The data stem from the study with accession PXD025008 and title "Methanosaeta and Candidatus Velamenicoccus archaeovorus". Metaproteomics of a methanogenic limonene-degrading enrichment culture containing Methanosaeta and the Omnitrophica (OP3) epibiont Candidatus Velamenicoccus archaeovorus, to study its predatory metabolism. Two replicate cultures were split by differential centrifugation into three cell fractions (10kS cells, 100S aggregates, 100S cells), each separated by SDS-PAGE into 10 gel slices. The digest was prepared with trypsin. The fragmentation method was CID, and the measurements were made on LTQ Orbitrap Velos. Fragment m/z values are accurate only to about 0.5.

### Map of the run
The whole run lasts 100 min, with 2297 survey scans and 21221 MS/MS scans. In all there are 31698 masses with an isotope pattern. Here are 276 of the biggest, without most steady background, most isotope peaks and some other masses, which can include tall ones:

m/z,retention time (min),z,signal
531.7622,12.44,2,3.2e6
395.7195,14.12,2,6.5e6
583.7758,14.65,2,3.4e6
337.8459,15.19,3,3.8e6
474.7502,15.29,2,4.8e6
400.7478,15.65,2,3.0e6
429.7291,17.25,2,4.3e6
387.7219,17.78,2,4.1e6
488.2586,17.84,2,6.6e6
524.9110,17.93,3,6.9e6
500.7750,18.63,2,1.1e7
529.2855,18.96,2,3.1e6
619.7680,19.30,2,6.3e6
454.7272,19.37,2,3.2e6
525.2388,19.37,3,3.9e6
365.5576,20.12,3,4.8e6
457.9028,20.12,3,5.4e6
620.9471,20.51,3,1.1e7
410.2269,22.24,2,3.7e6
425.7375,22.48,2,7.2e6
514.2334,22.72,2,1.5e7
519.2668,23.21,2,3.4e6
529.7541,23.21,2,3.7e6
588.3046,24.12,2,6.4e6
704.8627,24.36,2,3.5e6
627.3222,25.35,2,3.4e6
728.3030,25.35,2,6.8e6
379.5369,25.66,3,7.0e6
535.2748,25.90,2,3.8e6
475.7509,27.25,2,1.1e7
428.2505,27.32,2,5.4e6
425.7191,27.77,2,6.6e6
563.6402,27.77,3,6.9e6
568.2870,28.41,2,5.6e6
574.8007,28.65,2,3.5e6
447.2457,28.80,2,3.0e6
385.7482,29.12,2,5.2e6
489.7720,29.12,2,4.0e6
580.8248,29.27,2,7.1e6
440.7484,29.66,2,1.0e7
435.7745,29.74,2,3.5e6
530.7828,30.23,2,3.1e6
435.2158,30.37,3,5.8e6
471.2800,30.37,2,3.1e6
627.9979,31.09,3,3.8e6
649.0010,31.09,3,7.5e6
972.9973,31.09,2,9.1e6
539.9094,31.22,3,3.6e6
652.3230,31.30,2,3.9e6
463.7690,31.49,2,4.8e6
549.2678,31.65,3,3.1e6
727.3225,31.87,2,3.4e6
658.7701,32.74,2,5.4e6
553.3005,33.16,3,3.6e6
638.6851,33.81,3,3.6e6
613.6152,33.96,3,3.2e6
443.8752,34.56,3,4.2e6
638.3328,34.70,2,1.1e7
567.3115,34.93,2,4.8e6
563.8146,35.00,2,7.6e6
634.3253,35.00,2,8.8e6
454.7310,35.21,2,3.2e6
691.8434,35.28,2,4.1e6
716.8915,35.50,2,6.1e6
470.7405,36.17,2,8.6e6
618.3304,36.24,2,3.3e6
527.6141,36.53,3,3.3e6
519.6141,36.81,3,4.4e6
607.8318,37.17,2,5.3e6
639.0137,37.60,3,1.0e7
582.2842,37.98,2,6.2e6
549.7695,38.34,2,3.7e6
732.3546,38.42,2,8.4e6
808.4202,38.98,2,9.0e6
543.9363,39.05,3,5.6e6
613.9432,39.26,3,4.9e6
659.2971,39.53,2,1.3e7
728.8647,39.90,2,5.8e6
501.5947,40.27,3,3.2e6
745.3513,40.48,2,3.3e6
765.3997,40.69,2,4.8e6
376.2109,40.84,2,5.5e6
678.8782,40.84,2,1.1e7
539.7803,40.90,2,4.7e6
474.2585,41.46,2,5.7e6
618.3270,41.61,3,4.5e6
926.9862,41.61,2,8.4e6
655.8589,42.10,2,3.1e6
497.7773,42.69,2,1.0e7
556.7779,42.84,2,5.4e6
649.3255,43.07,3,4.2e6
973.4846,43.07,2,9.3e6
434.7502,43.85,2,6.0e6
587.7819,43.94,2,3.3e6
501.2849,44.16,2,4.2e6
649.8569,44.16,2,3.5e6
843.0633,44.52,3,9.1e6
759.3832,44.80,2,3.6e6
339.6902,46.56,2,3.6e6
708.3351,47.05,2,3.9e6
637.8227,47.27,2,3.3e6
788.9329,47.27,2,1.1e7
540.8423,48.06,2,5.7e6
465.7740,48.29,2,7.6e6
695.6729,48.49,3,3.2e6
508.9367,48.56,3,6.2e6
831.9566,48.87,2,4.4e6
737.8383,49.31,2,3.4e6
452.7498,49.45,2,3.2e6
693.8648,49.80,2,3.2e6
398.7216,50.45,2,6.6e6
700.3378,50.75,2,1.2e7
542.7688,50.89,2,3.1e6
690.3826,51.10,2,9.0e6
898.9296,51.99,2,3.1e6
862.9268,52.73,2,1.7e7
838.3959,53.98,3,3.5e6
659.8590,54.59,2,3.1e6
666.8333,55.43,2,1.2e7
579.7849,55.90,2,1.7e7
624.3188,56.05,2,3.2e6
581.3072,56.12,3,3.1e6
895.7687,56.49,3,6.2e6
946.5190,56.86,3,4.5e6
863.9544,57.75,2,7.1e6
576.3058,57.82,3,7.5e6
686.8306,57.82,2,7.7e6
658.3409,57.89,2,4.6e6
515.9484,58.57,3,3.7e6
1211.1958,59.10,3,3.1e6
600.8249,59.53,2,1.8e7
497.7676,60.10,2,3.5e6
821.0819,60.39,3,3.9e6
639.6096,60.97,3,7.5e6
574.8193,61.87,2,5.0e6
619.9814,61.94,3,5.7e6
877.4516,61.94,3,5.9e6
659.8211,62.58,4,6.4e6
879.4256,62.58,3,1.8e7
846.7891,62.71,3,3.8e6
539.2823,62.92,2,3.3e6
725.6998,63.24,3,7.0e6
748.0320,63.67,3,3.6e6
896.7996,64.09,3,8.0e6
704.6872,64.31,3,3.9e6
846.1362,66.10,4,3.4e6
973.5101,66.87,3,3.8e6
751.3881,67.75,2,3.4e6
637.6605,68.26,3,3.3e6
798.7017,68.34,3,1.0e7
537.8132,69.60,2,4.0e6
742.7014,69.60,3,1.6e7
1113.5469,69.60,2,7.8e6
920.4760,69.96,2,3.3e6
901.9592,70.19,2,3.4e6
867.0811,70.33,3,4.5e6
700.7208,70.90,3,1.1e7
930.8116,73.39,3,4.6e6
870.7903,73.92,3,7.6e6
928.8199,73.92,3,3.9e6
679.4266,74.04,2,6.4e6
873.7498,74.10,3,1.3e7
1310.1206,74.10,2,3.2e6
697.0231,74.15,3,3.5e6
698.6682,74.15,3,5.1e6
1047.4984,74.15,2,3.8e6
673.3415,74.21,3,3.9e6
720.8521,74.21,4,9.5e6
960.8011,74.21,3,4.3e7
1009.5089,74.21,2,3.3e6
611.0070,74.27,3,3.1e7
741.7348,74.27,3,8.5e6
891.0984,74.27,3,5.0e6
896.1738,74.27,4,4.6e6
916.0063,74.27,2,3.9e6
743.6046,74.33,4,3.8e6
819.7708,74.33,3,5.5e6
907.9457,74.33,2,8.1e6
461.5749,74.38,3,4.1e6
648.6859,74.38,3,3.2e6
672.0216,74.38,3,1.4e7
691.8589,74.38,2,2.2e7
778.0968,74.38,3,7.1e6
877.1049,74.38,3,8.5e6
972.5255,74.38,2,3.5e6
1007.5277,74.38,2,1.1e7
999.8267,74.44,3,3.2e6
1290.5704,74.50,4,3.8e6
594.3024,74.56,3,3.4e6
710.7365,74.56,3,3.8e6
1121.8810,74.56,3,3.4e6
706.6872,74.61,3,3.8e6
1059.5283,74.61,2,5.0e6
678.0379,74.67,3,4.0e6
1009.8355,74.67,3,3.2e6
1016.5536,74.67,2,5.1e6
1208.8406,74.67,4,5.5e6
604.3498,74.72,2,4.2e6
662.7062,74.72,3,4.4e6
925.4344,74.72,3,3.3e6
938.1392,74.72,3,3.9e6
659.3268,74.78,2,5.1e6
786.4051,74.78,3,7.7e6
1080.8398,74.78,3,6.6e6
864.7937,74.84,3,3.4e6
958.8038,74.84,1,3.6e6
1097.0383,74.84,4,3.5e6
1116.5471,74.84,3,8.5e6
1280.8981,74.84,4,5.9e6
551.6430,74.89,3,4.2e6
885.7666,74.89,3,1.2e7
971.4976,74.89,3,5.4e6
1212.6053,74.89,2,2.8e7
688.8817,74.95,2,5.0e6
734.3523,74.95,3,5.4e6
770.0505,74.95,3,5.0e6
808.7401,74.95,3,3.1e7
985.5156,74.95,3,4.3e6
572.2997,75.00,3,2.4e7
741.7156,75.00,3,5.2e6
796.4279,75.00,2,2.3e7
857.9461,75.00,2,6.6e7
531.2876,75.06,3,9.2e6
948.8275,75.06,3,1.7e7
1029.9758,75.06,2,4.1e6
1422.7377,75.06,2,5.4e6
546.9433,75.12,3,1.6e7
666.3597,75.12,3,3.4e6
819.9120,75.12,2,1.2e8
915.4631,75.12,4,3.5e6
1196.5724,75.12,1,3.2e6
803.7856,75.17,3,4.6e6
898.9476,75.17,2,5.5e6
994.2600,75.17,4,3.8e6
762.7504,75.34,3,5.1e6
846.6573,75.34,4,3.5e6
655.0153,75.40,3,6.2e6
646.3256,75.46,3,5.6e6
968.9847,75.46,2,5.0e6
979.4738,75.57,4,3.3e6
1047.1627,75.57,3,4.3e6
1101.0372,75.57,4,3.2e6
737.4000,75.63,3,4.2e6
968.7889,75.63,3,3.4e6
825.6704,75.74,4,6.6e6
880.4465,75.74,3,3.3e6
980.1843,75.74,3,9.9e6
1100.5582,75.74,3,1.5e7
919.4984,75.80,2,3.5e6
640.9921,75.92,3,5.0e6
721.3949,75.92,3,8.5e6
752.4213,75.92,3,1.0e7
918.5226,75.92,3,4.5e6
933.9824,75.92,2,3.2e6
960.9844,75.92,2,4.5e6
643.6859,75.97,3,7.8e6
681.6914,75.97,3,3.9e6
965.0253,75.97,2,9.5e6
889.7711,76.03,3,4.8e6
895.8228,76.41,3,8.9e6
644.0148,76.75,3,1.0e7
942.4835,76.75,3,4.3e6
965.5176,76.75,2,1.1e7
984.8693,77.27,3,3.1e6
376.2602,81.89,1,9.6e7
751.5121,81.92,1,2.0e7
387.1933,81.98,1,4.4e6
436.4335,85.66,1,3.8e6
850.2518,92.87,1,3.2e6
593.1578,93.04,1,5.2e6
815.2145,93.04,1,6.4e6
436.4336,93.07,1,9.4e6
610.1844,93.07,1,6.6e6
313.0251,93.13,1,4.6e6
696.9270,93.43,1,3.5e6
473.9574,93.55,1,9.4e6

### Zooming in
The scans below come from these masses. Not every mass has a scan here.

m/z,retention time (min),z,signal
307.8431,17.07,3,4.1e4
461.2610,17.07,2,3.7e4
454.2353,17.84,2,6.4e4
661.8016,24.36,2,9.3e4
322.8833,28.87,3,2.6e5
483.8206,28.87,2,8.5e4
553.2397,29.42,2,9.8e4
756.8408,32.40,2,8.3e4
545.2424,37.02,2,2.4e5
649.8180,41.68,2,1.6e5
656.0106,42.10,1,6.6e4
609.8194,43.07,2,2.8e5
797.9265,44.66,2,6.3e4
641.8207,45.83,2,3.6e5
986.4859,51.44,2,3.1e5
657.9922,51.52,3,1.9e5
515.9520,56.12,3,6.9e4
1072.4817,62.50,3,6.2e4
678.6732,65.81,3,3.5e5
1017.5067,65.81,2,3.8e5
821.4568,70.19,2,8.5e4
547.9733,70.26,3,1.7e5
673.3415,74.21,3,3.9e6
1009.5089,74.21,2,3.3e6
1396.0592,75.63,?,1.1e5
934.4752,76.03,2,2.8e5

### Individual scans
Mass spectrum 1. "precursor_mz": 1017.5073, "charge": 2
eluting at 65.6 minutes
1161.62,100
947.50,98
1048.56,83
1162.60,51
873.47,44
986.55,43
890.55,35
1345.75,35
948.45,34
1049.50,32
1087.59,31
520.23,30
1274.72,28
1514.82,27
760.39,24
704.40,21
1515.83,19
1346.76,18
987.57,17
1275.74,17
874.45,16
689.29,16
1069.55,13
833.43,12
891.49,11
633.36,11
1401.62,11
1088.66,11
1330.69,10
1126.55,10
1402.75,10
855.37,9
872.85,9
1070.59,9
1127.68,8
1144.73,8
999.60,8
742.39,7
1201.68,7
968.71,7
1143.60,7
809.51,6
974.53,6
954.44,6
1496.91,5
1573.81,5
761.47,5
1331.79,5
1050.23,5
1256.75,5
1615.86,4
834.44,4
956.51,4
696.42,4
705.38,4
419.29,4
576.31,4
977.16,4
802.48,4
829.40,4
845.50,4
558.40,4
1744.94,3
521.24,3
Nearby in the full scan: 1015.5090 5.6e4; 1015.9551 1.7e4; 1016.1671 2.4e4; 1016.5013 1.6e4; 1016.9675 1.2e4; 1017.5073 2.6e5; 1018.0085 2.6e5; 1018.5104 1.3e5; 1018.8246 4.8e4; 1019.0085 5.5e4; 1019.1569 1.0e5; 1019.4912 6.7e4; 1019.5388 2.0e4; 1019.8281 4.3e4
Match: AM(+15.99)IEDIAILTGGEAITEDR [confident, 99%]
Interpreted peaks: 1161.62: y11; 947.50: y9; 1048.56: y10; 1162.60: y11 M+1; 873.47: b8; 986.55: b9; 890.55: y8; 1345.75: y13; 948.45: y9 M+1; 1049.50: y10 M+1; 1087.59: b10; 520.23: y4; 1274.72: y12; 1514.82: b15; 760.39: b7; 704.40: y6; 1515.83: b15 M+1; 1346.76: y13 M+1; 987.57: b9 M+1; 1275.74: y12 M+1; 874.45: b8 M+1; 689.29: b6; 1069.55: b10-H2O; 833.43: y7; 891.49: y8 M+1; 633.36: y5; 1401.62: b14; 1088.66: b10 M+1; 1330.69: b13; 1126.55: b11-H2O; 1402.75: b14 M+1; 855.37: b8-H2O; 1070.59: b10-H2O M+1; 1127.68: b11-H2O M+1; 742.39: b7-H2O; 1201.68: b12; 1143.60: y11-H2O; 1496.91: b15-H2O; 1573.81: y15; 761.47: b7 M+1; 1331.79: b13 M+1; 1256.75: y12-H2O; 1615.86: b16; 834.44: y7 M+1; 705.38: y6 M+1; 419.29: y3; 576.31: b5; 845.50: a8; 558.40: b5-H2O; 1744.94: b17; 521.24: y4 M+1

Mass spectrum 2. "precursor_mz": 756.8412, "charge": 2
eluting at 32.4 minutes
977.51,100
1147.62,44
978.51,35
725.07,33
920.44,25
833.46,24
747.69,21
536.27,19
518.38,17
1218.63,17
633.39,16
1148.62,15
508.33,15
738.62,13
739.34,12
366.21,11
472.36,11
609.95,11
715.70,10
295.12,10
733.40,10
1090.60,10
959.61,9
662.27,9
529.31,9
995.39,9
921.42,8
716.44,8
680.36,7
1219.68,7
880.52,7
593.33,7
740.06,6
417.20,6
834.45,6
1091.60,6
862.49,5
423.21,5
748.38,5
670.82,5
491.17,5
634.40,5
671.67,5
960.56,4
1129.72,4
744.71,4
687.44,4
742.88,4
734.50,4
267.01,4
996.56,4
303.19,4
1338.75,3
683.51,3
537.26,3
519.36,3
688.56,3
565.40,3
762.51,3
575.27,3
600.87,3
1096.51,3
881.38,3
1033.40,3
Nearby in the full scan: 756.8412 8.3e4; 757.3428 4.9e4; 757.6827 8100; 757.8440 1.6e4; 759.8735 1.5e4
Match: no peptide assigned

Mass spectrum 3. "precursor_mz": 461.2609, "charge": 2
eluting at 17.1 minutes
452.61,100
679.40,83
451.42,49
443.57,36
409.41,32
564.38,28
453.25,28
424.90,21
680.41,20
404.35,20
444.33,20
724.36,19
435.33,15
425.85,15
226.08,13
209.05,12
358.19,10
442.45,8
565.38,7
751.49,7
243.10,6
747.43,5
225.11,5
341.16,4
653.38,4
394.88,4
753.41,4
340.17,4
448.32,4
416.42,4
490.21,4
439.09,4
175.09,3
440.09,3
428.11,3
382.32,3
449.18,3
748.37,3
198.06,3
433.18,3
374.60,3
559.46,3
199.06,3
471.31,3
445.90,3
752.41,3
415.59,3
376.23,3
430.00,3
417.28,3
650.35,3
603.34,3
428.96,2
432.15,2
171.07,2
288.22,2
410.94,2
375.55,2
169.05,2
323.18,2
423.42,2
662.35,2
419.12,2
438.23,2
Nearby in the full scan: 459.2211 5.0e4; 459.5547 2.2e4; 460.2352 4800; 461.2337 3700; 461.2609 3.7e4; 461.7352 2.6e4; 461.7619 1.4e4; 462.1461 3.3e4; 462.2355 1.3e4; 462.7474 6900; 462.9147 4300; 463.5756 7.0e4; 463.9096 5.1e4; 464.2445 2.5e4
Match: NKDIYLR [confident, 99%]
Interpreted peaks: 452.61: prec-H2O 2+; 679.40: y5; 451.42: y3; 564.38: y4; 453.25: b4-H2O; 680.41: y5 M+1; 404.35: y6 2+; 226.08: b2-NH3; 358.19: b3; 565.38: y4 M+1; 243.10: b2; 747.43: b6; 225.11: b2-H2O; 341.16: b3-NH3; 175.09: y1; 471.31: b4; 288.22: y2; 662.35: y5-NH3

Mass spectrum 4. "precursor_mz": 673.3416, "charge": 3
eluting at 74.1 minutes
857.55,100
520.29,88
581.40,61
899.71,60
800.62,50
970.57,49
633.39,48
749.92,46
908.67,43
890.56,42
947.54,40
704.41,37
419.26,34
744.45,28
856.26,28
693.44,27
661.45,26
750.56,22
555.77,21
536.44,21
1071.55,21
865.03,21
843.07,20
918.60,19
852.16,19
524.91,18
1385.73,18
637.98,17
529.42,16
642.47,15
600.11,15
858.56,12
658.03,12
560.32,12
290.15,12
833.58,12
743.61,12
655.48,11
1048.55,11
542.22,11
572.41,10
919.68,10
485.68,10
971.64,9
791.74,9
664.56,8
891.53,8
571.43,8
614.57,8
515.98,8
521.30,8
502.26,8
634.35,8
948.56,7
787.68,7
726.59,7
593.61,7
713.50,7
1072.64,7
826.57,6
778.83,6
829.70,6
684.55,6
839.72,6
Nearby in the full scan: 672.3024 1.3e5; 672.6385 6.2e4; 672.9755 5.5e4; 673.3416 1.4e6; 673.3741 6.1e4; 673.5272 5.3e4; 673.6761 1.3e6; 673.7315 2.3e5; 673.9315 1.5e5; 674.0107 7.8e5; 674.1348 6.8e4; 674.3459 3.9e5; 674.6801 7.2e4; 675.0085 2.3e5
Relative to scan 1, the neutral mass is about 16.00 Da lighter. Recurring here: that scan's y3, y4, y5, y6, y7, y8, y9 and y10. Shifted by that mass: that scan's b5 to 560.32, b7 to 744.45, b8 to 857.55, b9 to 970.57, b10 to 1071.55.
Match: AMIEDIAILTGGEAITEDR [confident, 99%]
Interpreted peaks: 857.55: b8; 520.29: y4; 581.40: y11 2+; 899.71: y17-H2O 2+; 800.62: b16 2+; 970.57: b9; 633.39: y5; 749.92: b15 2+; 908.67: y17 2+; 890.56: y8; 947.54: y9; 704.41: y6; 419.26: y3; 744.45: b7; 856.26: b17-H2O 2+; 693.44: b14 2+; 555.77: b11-H2O 2+; 536.44: b10 2+; 1071.55: b10; 865.03: b17 2+; 843.07: y16-H2O 2+; 852.16: y16 2+; 524.91: y10 2+; 1385.73: b14; 637.98: y12 2+; 858.56: b8 M+1; 658.03: b13 2+; 560.32: b5; 290.15: y2; 833.58: y7; 1048.55: y10; 542.22: b5-H2O; 572.41: y11-H2O 2+; 485.68: b9 2+; 971.64: b9 M+1; 791.74: b16-H2O 2+; 664.56: y13-H2O 2+; 891.53: y8 M+1; 515.98: y10-H2O 2+; 521.30: y4 M+1; 502.26: y4-H2O; 634.35: y5 M+1; 948.56: y9 M+1; 787.68: y15 2+; 593.61: b12 2+; 1072.64: b10 M+1; 684.55: b14-H2O 2+

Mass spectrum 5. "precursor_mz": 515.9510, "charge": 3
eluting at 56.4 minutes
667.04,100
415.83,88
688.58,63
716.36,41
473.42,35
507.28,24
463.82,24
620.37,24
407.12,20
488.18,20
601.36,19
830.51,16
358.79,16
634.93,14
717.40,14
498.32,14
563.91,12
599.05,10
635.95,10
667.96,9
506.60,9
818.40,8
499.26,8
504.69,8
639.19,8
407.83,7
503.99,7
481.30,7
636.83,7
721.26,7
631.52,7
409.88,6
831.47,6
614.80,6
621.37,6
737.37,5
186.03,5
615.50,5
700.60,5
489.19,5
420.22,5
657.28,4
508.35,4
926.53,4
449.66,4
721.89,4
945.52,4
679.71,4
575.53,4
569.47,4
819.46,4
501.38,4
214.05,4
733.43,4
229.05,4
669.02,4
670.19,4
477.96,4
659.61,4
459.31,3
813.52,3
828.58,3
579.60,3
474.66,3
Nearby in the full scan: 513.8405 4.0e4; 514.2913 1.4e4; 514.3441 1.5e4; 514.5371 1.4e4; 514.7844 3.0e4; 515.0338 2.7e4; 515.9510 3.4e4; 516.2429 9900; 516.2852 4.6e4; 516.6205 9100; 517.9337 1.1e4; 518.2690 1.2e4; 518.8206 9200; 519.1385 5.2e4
Match: RYPAIDPLISWSK [confident, 99%]
Interpreted peaks: 415.83: y7 2+; 716.36: b6; 473.42: y8 2+; 507.28: y4; 463.82: b8 2+; 620.37: y5; 488.18: b4; 601.36: b5; 830.51: y7; 358.79: b6 2+; 717.40: b6 M+1; 563.91: b10 2+; 831.47: y7 M+1; 621.37: y5 M+1; 420.22: y3; 508.35: y4 M+1; 926.53: b8; 945.52: y8; 733.43: y6; 813.52: b7

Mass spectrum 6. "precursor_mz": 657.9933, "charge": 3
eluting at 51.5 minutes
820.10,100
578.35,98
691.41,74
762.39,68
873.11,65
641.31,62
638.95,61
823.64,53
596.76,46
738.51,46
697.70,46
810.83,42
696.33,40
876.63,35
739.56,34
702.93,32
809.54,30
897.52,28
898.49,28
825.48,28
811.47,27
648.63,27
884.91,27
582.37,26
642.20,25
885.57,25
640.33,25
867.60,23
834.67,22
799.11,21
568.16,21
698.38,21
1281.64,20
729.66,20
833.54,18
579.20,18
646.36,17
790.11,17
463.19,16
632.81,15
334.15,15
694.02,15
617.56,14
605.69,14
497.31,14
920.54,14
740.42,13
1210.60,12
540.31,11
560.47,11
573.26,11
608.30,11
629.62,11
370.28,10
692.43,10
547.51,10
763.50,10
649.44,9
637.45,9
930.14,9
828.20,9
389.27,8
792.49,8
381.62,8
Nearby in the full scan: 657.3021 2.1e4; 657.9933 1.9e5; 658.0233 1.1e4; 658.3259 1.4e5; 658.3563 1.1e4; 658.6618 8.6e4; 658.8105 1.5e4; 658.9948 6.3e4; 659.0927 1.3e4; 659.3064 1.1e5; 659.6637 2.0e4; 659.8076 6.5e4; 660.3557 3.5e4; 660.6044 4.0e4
Match: GYIYAQINESAALDSATGK [confident, 99%]
Interpreted peaks: 820.10: y16 2+; 578.35: y6; 691.41: y7; 762.39: y8; 641.31: b12 2+; 638.95: y13 2+; 596.76: b11-H2O 2+; 738.51: y15 2+; 697.70: b13 2+; 696.33: b6; 876.63: y17 2+; 702.93: y14 2+; 809.54: b7; 825.48: b16-H2O 2+; 884.91: b17 2+; 582.37: y12 2+; 867.60: y17-H2O 2+; 834.67: b16 2+; 799.11: b15 2+; 1281.64: b12; 833.54: y9; 579.20: y6 M+1; 790.11: b15-H2O 2+; 463.19: y5; 334.15: b3; 694.02: y14-H2O 2+; 497.31: b4; 920.54: y10; 1210.60: b11; 540.31: a5; 692.43: y7 M+1; 763.50: y8 M+1

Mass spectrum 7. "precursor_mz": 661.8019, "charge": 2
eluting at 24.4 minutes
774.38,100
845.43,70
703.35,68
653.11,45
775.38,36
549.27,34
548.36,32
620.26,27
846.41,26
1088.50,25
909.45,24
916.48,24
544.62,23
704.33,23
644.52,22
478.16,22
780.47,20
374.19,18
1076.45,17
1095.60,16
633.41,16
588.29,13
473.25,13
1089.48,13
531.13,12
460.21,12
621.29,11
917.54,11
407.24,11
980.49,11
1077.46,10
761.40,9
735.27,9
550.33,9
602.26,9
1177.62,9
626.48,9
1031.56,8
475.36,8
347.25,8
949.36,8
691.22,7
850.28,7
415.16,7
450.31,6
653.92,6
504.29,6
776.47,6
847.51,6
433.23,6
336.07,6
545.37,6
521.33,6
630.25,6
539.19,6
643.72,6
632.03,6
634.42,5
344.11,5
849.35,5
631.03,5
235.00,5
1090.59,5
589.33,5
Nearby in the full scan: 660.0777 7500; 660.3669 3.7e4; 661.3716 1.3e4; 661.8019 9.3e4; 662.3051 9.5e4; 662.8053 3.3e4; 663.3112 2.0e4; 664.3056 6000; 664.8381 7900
Match: AYGDAAADDVQAR [confident, 99%]
Interpreted peaks: 774.38: y7; 845.43: y8; 703.35: y6; 653.11: prec-H2O 2+; 775.38: y7 M+1; 549.27: b6; 620.26: b7; 846.41: y8 M+1; 1088.50: y11; 916.48: y9; 704.33: y6 M+1; 478.16: b5; 374.19: y3; 588.29: y5; 473.25: y4; 1089.48: y11 M+1; 531.13: b6-H2O; 460.21: b5-H2O; 621.29: b7 M+1; 917.54: y9 M+1; 407.24: b4; 1077.46: b11; 735.27: b8; 550.33: b6 M+1; 602.26: b7-H2O; 626.48: y12 2+; 1031.56: y10; 949.36: b10; 850.28: b9; 521.33: a6; 235.00: b2; 589.33: y5 M+1

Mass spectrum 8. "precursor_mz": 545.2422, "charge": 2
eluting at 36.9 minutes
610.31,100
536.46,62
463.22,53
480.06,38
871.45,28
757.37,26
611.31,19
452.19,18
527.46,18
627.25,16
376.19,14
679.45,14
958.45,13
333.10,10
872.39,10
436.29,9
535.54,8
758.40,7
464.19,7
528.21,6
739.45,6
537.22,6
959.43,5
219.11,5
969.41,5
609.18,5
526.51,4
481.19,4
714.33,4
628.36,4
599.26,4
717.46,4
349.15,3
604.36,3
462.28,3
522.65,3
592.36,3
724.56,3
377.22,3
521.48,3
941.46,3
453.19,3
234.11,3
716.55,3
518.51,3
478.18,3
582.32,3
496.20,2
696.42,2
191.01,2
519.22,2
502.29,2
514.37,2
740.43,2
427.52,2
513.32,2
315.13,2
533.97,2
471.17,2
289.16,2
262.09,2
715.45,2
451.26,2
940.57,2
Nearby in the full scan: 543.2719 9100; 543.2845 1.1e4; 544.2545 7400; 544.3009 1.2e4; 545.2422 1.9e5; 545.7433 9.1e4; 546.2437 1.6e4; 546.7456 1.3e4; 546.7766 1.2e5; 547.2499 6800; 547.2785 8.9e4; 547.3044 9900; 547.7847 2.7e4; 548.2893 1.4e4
Match: MSNFFSSNR [confident, 99%]
Interpreted peaks: 610.31: y5; 536.46: prec-H2O 2+; 463.22: y4; 480.06: b4 or y8 2+; 871.45: y7; 757.37: y6; 611.31: y5 M+1; 452.19: a4; 627.25: b5; 376.19: y3; 958.45: y8; 333.10: b3; 872.39: y7 M+1; 436.29: y7 2+; 758.40: y6 M+1; 464.19: y4 M+1; 739.45: y6-H2O; 959.43: y8 M+1; 219.11: b2; 609.18: b5-H2O; 714.33: b6; 628.36: b5 M+1; 599.26: a5; 592.36: y5-H2O; 377.22: y3 M+1; 941.46: y8-NH3; 191.01: a2; 315.13: b3-H2O; 289.16: y2; 715.45: b6 M+1

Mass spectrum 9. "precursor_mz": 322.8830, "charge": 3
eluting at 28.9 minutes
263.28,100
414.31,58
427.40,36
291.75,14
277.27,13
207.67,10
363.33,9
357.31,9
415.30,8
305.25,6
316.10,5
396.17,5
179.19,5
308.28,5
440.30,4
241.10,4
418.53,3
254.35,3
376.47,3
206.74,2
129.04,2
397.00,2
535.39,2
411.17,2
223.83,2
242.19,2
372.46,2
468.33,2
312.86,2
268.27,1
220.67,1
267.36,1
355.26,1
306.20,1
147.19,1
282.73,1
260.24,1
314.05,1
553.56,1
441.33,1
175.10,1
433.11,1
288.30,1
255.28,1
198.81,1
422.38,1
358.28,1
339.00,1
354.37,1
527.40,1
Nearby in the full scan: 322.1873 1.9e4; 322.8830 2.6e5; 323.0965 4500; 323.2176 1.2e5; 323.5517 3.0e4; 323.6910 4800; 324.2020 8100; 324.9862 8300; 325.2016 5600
Match: IKTPIGPLK [confident, 99%]
Interpreted peaks: 414.31: y4; 427.40: y8 2+; 277.27: b5 2+; 207.67: y4 2+; 363.33: y7 2+; 357.31: y3; 415.30: y4 M+1; 179.19: y3 2+; 440.30: b4; 129.04: y1-H2O; 441.33: b4 M+1; 358.28: y3 M+1

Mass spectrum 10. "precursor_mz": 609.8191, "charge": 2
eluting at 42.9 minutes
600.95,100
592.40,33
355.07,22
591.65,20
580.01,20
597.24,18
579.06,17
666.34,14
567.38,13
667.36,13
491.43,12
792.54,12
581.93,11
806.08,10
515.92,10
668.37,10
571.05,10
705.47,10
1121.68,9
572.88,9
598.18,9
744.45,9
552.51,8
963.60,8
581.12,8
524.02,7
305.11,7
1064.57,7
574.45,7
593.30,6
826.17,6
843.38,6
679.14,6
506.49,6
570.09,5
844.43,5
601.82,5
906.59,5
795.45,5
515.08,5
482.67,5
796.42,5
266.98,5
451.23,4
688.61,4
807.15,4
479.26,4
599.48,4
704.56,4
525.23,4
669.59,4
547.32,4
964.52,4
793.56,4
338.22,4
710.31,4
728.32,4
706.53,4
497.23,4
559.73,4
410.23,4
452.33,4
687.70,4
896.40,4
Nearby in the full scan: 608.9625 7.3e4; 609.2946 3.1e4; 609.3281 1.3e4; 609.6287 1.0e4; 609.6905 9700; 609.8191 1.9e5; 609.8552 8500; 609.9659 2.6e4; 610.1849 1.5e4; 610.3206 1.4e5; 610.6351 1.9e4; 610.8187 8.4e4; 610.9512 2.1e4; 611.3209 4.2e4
Match: PGTGNSITSVTGK [confident, 99%]
Interpreted peaks: 600.95: prec-H2O 2+; 592.40: y6; 491.43: y5; 792.54: y8; 705.47: y7; 1121.68: y12; 552.51: y12-H2O 2+; 963.60: y10; 305.11: y3; 1064.57: y11; 574.45: y6-H2O; 593.30: y6 M+1; 906.59: y9; 964.52: y10 M+1; 793.56: y8 M+1; 728.32: b8; 706.53: y7 M+1; 497.23: b6-NH3; 410.23: b5-NH3

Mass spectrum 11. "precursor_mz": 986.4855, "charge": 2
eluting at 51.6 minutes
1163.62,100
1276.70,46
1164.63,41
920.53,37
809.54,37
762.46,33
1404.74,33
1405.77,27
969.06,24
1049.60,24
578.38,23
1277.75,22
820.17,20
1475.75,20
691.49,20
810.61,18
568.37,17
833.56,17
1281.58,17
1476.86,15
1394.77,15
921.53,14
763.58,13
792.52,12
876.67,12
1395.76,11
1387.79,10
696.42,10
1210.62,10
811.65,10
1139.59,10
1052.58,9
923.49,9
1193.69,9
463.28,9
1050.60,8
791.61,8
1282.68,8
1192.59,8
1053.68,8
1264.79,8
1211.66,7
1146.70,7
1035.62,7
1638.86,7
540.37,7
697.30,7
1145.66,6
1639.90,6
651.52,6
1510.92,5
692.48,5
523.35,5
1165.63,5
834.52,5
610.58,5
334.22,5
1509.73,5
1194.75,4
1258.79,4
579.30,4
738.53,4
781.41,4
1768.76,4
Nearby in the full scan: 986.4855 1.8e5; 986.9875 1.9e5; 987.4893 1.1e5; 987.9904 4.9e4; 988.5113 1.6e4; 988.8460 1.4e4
Same neutral mass as scan 6, at another charge and at about the same time. The peaks in common include scan 6's y6, y7, y8, y9, y10, y15 2+, y16 2+ and y17 2+.
Match: GYIYAQINESAALDSATGK [confident, 99%]
Interpreted peaks: 1163.62: y12; 1276.70: y13; 1164.63: y12 M+1; 920.53: y10; 809.54: b7; 762.46: y8; 1404.74: y14; 1405.77: y14 M+1; 1049.60: y11; 578.38: y6; 1277.75: y13 M+1; 820.17: y16 2+; 1475.75: y15; 691.49: y7; 810.61: b7 M+1; 568.37: b5; 833.56: y9; 1281.58: b12; 1476.86: y15 M+1; 1394.77: b13; 921.53: y10 M+1; 763.58: y8 M+1; 792.52: b7-NH3; 876.67: y17 2+; 1395.76: b13 M+1; 1387.79: y14-NH3; 696.42: b6; 1210.62: b11; 1139.59: b10; 1052.58: b9; 923.49: b8; 1193.69: b11-NH3; 463.28: y5; 1050.60: y11 M+1; 791.61: b7-H2O; 1282.68: b12 M+1; 1192.59: b11-H2O; 1053.68: b9 M+1; 1264.79: b12-NH3; 1211.66: b11 M+1; 1146.70: y12-NH3; 1035.62: b9-NH3; 1638.86: y16; 540.37: a5; 1145.66: y12-H2O; 692.48: y7 M+1; 834.52: y9 M+1; 334.22: b3; 1509.73: b14; 1194.75: b11-NH3 M+1; 1258.79: y13-H2O; 579.30: y6 M+1; 738.53: y15 2+; 781.41: a7; 1768.76: b17

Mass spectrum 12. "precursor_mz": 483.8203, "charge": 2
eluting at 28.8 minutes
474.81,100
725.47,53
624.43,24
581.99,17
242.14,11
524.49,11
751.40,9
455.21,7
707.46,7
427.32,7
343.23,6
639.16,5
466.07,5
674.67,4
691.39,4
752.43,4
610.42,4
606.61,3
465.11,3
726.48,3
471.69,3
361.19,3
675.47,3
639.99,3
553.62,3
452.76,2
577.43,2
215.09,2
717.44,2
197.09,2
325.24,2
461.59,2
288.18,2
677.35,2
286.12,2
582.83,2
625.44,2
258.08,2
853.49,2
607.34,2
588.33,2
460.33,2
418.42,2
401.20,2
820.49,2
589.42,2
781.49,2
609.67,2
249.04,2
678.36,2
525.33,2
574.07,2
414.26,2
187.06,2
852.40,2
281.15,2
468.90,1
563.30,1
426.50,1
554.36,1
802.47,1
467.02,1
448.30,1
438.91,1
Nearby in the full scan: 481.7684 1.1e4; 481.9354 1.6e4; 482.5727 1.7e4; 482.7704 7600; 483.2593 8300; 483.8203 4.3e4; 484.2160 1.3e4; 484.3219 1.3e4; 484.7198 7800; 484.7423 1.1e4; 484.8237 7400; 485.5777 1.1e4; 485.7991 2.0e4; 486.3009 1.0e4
Match: IKTPIGPLK [confident, 99%]
Interpreted peaks: 474.81: prec-H2O 2+; 725.47: y7; 624.43: y6; 242.14: b2; 427.32: y8 2+; 343.23: b3; 610.42: b6; 726.48: y7 M+1; 325.24: b3-H2O; 625.44: y6 M+1; 853.49: y8; 607.34: y6-NH3

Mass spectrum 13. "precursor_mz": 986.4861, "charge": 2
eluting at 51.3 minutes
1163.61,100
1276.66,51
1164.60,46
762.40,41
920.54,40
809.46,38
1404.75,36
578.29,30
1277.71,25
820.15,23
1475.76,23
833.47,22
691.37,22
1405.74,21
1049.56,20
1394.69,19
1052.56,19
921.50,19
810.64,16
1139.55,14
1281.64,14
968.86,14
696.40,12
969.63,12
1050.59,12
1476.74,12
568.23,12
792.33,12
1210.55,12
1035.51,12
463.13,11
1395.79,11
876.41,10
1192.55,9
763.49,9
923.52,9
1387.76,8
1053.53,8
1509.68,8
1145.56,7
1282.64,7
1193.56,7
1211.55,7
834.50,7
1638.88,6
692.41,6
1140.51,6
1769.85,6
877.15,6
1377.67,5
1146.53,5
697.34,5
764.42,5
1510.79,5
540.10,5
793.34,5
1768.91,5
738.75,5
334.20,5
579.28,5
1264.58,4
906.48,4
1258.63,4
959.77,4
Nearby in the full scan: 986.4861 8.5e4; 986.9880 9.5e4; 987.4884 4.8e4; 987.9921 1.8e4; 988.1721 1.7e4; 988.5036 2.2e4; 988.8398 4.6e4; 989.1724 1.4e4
The same neutral mass as scan 6, in a different charge state and at about the same time. The peaks in common include that scan's y5, y6, y7, y8, y9, y10, y16 2+ and y17 2+.
Match: GYIYAQINESAALDSATGK [confident, 99%]
Interpreted peaks: 1163.61: y12; 1276.66: y13; 1164.60: y12 M+1; 762.40: y8; 920.54: y10; 809.46: b7; 1404.75: y14; 578.29: y6; 1277.71: y13 M+1; 820.15: y16 2+; 1475.76: y15; 833.47: y9; 691.37: y7; 1405.74: y14 M+1; 1049.56: y11; 1394.69: b13; 1052.56: b9; 921.50: y10 M+1; 810.64: b7 M+1; 1139.55: b10; 1281.64: b12; 696.40: b6; 1050.59: y11 M+1; 1476.74: y15 M+1; 568.23: b5; 792.33: b7-NH3; 1210.55: b11; 1035.51: b9-NH3; 463.13: y5; 1395.79: b13 M+1; 876.41: y17 2+; 1192.55: b11-H2O; 763.49: y8 M+1; 923.52: b8; 1387.76: y14-NH3; 1053.53: b9 M+1; 1509.68: b14; 1145.56: y12-H2O; 1282.64: b12 M+1; 1211.55: b11 M+1; 834.50: y9 M+1; 1638.88: y16; 692.41: y7 M+1; 1140.51: b10 M+1; 1769.85: b17 M+1; 1377.67: b13-NH3; 697.34: b6 M+1; 1510.79: b14 M+1; 793.34: b7-NH3 M+1; 1768.91: b17; 334.20: b3; 579.28: y6 M+1; 1264.58: b12-NH3; 906.48: b8-NH3; 1258.63: y13-H2O

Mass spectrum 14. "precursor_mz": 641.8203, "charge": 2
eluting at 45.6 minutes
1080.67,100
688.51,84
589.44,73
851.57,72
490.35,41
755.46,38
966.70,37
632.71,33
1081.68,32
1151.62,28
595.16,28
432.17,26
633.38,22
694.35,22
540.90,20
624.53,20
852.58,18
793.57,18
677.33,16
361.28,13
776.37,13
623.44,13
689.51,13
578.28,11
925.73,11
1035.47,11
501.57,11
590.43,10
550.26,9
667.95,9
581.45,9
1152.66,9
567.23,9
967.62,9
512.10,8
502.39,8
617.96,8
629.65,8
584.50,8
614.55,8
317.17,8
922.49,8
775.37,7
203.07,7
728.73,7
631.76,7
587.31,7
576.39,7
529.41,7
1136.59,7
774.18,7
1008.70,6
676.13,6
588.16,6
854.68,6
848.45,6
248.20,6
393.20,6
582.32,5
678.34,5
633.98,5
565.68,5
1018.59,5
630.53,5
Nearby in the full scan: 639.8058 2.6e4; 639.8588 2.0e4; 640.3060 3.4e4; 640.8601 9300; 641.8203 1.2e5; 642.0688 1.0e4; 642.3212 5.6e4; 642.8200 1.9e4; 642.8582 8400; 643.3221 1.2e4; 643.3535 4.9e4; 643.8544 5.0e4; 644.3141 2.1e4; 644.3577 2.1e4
Match: MANDYVVELTK [confident, 99%]
Interpreted peaks: 1080.67: y9; 688.51: y6; 589.44: y5; 851.57: y7; 490.35: y4; 966.70: y8; 632.71: prec-H2O 2+; 1081.68: y9 M+1; 1151.62: y10; 595.16: b5; 432.17: b4; 694.35: b6; 540.90: y9 2+; 852.58: y7 M+1; 793.57: b7; 677.33: b6-NH3; 361.28: y3; 776.37: b7-NH3; 689.51: y6 M+1; 578.28: b5-NH3; 1035.47: b9; 590.43: y5 M+1; 1152.66: y10 M+1; 967.62: y8 M+1; 317.17: b3; 922.49: b8; 775.37: b7-H2O; 203.07: b2; 576.39: y10 2+; 1136.59: b10; 248.20: y2; 678.34: b6-NH3 M+1; 1018.59: b9-NH3

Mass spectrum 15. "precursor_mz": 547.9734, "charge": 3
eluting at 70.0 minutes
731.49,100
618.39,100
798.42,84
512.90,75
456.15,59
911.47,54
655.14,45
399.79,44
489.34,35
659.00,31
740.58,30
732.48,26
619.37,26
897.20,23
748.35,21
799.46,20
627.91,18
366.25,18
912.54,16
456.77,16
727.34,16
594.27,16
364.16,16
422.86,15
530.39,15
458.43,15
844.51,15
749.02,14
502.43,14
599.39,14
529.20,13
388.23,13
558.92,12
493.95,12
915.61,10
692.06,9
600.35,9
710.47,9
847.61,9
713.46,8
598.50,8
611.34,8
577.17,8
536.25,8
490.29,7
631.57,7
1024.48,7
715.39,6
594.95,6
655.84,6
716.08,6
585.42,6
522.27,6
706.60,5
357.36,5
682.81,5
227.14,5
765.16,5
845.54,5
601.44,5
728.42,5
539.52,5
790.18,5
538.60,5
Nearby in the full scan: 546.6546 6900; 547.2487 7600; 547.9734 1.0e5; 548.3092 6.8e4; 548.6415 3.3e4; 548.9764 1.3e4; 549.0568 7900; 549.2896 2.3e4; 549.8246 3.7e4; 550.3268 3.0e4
Match: IQDEIQALIETQLK [confident, 99%]
Interpreted peaks: 731.49: y6; 618.39: y5; 798.42: b7; 512.90: b9 2+; 456.15: b8 2+; 911.47: b8; 399.79: b7 2+; 489.34: y4; 732.48: y6 M+1; 619.37: y5 M+1; 748.35: b13 2+; 799.46: b7 M+1; 627.91: b11 2+; 366.25: y6 2+; 912.54: b8 M+1; 727.34: b6; 422.86: y7 2+; 458.43: y8 2+; 844.51: y7; 599.39: b5; 388.23: y3; 915.61: y8; 692.06: b12 2+ or y12-H2O 2+; 713.46: y6-H2O; 490.29: y4 M+1; 1024.48: b9; 522.27: y9 2+; 765.16: y13 2+; 845.54: y7 M+1; 728.42: b6 M+1

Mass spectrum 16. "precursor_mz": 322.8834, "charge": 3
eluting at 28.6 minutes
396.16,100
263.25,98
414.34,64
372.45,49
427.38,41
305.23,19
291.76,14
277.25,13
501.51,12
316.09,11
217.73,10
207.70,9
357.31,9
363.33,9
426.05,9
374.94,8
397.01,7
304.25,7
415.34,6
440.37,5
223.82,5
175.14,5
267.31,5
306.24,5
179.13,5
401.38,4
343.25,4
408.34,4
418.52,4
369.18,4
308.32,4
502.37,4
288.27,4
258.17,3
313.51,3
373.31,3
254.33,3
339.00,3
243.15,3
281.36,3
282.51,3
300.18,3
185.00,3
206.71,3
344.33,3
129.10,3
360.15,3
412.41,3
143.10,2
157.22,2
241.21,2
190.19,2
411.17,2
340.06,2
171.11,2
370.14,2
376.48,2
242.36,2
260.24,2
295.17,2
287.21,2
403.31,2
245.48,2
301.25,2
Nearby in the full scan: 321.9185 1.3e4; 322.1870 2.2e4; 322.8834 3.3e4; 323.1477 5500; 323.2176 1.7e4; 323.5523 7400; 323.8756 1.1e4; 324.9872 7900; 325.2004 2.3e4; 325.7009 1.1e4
The same precursor as scan 9 and at about the same time. Shared peaks include scan 9's b4, b5 2+, y3, y4, y4 2+, y7 2+ and y8 2+.
Match: IKTPIGPLK [confident, 99%]
Interpreted peaks: 414.34: y4; 427.38: y8 2+; 277.25: b5 2+; 207.70: y4 2+; 357.31: y3; 363.33: y7 2+; 415.34: y4 M+1; 440.37: b4; 343.25: b3; 260.24: y2

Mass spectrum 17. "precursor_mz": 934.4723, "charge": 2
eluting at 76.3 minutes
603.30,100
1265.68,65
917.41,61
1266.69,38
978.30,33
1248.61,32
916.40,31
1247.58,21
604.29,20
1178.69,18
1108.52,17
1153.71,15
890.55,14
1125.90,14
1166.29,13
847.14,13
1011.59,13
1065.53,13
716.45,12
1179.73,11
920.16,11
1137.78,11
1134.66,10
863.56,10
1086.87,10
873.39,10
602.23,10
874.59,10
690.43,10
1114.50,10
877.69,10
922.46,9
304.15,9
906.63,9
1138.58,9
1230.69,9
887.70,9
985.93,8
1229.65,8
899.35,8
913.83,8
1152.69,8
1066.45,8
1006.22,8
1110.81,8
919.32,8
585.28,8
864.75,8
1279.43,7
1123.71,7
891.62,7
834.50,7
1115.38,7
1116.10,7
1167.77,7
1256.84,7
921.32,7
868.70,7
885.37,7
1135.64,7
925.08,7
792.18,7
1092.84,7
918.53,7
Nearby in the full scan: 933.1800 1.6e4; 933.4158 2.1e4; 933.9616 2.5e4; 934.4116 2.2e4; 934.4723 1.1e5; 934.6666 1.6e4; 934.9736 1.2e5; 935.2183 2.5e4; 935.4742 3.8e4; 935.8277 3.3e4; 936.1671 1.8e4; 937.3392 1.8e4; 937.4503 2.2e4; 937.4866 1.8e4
Match: TTFLNILSDFIPSN(+0.98)ER [fairly confident, 85%]
Interpreted peaks: 603.30: y5; 1265.68: b11; 1266.69: b11 M+1; 978.30: y8; 1248.61: b11-NH3; 604.29: y5 M+1; 1178.69: y10; 890.55: b8; 1065.53: y9; 716.45: y6; 1179.73: y10 M+1; 1134.66: b10-H2O; 863.56: y7; 690.43: b6; 304.15: y2; 1152.69: b10; 1066.45: y9 M+1; 585.28: y5-H2O; 891.62: b8 M+1

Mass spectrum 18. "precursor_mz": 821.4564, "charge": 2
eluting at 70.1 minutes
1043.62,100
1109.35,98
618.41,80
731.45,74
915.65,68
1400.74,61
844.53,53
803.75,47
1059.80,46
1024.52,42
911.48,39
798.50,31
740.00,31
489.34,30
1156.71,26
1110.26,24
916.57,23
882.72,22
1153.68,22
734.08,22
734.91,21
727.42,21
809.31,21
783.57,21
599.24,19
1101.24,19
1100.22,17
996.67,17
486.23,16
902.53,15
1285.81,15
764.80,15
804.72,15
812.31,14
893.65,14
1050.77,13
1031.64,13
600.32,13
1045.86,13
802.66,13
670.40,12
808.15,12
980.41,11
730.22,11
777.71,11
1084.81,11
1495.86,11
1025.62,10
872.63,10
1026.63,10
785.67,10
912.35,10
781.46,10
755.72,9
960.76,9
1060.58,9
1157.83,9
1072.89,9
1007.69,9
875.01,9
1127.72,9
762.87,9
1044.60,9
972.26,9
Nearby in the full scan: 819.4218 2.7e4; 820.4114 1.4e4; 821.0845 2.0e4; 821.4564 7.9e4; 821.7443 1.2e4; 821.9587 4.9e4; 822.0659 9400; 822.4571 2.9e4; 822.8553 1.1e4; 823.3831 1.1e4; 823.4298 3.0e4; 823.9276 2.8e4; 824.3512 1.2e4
The same neutral mass as scan 15, at another charge and at about the same time. The peaks in common include scan 15's b7, b8, b9, y4, y5, y6, y7 and y8.
Match: IQDEIQALIETQLK [confident, 99%]
Interpreted peaks: 1043.62: y9; 618.41: y5; 731.45: y6; 915.65: y8; 1400.74: y12; 844.53: y7; 1024.52: b9; 911.48: b8; 798.50: b7; 489.34: y4; 1156.71: y10; 916.57: y8 M+1; 1153.68: b10; 727.42: b6; 599.24: b5; 486.23: b4; 1285.81: y11; 1495.86: b13; 912.35: b8 M+1; 781.46: b7-NH3; 1157.83: y10 M+1; 1044.60: y9 M+1

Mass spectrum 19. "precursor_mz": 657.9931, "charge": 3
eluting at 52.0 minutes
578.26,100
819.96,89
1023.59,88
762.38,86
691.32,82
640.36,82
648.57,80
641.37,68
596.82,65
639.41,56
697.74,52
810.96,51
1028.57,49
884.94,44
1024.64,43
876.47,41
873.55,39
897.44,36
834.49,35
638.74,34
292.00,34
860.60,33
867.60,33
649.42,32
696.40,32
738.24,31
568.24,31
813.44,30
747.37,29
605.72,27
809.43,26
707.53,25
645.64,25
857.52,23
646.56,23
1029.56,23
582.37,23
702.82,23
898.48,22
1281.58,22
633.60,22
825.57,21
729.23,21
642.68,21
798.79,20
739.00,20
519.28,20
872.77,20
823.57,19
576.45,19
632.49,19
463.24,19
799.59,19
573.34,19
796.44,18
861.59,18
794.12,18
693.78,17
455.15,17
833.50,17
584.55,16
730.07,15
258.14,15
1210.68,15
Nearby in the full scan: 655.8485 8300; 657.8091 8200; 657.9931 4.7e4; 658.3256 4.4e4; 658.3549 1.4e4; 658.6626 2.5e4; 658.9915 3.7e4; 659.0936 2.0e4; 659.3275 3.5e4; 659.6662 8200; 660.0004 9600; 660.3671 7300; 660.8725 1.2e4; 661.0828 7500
The same neutral mass as scan 13, in a different charge state. The peaks in common include that scan's b12, y5, y6, y7, y8, y9, y16 2+ and y17 2+.
Match: GYIYAQINESAALDSATGK [confident, 99%]
Interpreted peaks: 578.26: y6; 819.96: y16 2+; 762.38: y8; 691.32: y7; 596.82: b11-H2O 2+; 697.74: b13 2+; 884.94: b17 2+; 876.47: y17 2+; 834.49: b16 2+; 638.74: y13 2+; 696.40: b6; 738.24: y15 2+; 568.24: b5; 605.72: b11 2+; 809.43: b7; 582.37: y12 2+; 702.82: y14 2+; 1281.58: b12; 825.57: b16-H2O 2+; 798.79: b15 2+; 632.49: b12-H2O 2+; 463.24: y5; 573.34: y12-H2O 2+; 833.50: y9; 1210.68: b11

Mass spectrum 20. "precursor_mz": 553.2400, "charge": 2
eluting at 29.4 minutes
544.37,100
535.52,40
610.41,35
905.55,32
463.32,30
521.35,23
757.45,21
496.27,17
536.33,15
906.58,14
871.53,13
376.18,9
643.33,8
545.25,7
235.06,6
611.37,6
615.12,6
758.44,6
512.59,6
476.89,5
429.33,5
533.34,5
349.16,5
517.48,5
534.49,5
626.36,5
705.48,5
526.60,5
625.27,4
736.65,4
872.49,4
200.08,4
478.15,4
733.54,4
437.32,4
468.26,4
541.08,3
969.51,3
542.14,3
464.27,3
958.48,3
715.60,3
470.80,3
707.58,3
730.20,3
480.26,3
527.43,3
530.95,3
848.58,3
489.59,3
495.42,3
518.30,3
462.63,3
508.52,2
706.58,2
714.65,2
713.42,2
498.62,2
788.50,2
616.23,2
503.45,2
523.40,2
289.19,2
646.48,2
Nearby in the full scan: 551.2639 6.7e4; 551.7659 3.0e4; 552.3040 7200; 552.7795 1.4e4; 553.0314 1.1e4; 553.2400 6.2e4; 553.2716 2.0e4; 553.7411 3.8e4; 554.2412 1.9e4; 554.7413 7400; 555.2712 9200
Relative to scan 8, this peptide measures about 16.00 Da heavier. Recurring here: that scan's y2, y3, y4, y5, y6, y7 and y8. Moved by the same mass: that scan's b2 to 235.06, b3 to 349.16, b5 to 643.33.
Match: M(+15.99)SNFFSSNR [confident, 99%]
Interpreted peaks: 544.37: prec-H2O 2+; 610.41: y5; 463.32: y4; 757.45: y6; 496.27: b4; 871.53: y7; 376.18: y3; 643.33: b5; 235.06: b2; 611.37: y5 M+1; 758.44: y6 M+1; 349.16: b3; 626.36: b5-NH3; 625.27: b5-H2O; 872.49: y7 M+1; 468.26: a4; 464.27: y4 M+1; 958.48: y8; 713.42: b6-NH3; 289.19: y2

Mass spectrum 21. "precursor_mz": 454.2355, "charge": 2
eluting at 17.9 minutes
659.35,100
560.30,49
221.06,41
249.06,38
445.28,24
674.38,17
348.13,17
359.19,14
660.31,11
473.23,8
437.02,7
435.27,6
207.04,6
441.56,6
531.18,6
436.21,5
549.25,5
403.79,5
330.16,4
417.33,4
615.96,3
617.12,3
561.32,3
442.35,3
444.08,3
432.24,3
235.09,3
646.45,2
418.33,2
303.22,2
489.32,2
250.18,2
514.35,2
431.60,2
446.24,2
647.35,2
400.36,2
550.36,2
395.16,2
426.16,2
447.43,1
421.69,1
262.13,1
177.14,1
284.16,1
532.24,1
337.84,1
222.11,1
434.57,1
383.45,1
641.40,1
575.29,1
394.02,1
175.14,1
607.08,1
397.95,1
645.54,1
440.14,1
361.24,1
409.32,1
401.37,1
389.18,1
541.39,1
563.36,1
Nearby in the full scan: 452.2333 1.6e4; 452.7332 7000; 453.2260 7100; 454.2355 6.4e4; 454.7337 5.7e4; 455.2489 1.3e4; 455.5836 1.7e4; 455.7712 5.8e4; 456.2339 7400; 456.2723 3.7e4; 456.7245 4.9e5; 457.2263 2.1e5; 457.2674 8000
Match: TFVSNPSR [confident, 99%]
Interpreted peaks: 659.35: y6; 560.30: y5; 221.06: a2; 249.06: b2; 445.28: prec-H2O 2+; 348.13: b3; 359.19: y3; 660.31: y6 M+1; 473.23: y4; 435.27: b4; 531.18: b5-H2O; 549.25: b5; 403.79: y7 2+; 417.33: b4-H2O; 561.32: y5 M+1; 646.45: b6; 550.36: b5 M+1

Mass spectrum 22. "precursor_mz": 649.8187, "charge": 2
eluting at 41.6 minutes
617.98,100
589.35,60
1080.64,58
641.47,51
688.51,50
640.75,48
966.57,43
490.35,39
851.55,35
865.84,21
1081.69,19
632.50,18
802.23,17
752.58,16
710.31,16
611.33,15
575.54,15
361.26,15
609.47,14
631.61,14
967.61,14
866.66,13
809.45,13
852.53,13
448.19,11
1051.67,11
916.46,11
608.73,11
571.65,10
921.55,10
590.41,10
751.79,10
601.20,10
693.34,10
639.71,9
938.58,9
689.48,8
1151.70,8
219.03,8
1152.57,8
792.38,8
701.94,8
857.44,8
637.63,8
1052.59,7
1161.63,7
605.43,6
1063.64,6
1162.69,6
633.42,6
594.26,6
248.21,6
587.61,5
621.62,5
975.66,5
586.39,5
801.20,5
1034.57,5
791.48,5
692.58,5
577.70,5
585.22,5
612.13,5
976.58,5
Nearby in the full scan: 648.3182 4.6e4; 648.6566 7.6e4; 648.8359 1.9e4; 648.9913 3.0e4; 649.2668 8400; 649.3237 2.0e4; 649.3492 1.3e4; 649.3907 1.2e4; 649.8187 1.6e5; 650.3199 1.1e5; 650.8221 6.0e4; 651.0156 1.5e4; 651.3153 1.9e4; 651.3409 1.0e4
Relative to scan 14, this peptide measures about 16.00 Da heavier. Shared peaks include that scan's y3, y4, y5, y6, y7, y8, y9 and y10. Shifted by that mass: that scan's b2 to 219.03, b4 to 448.19, b5 to 611.33, b6 to 710.31, b7 to 809.45.
Match: M(+15.99)ANDYVVELTK [confident, 99%]
Interpreted peaks: 589.35: y5; 1080.64: y9; 688.51: y6; 640.75: prec-H2O 2+; 966.57: y8; 490.35: y4; 851.55: y7; 1081.69: y9 M+1; 710.31: b6; 611.33: b5; 361.26: y3; 967.61: y8 M+1; 809.45: b7; 852.53: y7 M+1; 448.19: b4; 1051.67: b9; 590.41: y5 M+1; 693.34: b6-NH3; 938.58: b8; 689.48: y6 M+1; 1151.70: y10; 219.03: b2; 792.38: b7-NH3; 1052.59: b9 M+1; 1063.64: y9-NH3; 594.26: b5-NH3; 248.21: y2; 1034.57: b9-NH3; 791.48: b7-H2O

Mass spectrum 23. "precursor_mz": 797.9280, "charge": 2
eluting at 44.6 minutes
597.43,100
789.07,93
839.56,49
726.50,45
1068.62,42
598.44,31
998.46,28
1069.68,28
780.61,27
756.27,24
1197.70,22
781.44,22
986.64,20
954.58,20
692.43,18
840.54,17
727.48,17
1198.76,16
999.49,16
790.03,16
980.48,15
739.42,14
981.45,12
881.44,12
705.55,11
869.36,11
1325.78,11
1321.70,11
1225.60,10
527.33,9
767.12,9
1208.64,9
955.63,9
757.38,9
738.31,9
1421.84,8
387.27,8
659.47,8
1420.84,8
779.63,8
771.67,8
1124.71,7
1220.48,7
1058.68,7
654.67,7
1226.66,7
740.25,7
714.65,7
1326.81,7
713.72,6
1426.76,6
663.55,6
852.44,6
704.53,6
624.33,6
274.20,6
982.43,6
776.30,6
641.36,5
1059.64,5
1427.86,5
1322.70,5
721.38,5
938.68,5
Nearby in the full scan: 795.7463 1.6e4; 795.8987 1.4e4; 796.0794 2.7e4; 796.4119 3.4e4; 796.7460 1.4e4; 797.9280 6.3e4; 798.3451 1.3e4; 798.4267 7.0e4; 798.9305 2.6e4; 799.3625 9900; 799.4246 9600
Match: PATQENDLEPIIVR [confident, 99%]
Interpreted peaks: 597.43: y5; 789.07: prec-H2O 2+; 839.56: y7; 726.50: y6; 1068.62: y9; 598.44: y5 M+1; 998.46: b9; 1069.68: y9 M+1; 756.27: b7; 1197.70: y10; 954.58: y8; 840.54: y7 M+1; 727.48: y6 M+1; 1198.76: y10 M+1; 999.49: b9 M+1; 980.48: b9-H2O; 869.36: b8; 1325.78: y11; 1321.70: b12; 527.33: b5; 1208.64: b11; 955.63: y8 M+1; 757.38: b7 M+1; 738.31: b7-H2O; 1421.84: b13 M+1; 387.27: y3; 1420.84: b13; 1326.81: y11 M+1; 1426.76: y12; 663.55: y11 2+; 852.44: b8-NH3; 624.33: b6-NH3; 274.20: y2; 641.36: b6; 1427.86: y12 M+1; 1322.70: b12 M+1

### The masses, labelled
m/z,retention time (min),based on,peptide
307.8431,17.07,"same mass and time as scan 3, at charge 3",NKDIYLR
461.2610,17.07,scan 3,NKDIYLR
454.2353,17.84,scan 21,TFVSNPSR
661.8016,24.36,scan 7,AYGDAAADDVQAR
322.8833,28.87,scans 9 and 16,IKTPIGPLK
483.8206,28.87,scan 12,IKTPIGPLK
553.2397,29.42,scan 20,M(+15.99)SNFFSSNR
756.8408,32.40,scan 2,unlabelled
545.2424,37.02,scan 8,MSNFFSSNR
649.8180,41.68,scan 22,M(+15.99)ANDYVVELTK
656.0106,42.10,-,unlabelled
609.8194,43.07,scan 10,PGTGNSITSVTGK
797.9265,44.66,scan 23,PATQENDLEPIIVR
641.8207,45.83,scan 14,MANDYVVELTK
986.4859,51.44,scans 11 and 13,GYIYAQINESAALDSATGK
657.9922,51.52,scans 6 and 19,GYIYAQINESAALDSATGK
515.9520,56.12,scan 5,RYPAIDPLISWSK
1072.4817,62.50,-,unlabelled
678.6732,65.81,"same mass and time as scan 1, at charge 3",AM(+15.99)IEDIAILTGGEAITEDR
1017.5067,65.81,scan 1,AM(+15.99)IEDIAILTGGEAITEDR
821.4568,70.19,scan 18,IQDEIQALIETQLK
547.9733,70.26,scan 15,IQDEIQALIETQLK
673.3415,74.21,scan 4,AMIEDIAILTGGEAITEDR
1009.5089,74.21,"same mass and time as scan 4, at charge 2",AMIEDIAILTGGEAITEDR
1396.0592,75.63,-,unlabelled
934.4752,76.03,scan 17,TTFLNILSDFIPSN(+0.98)ER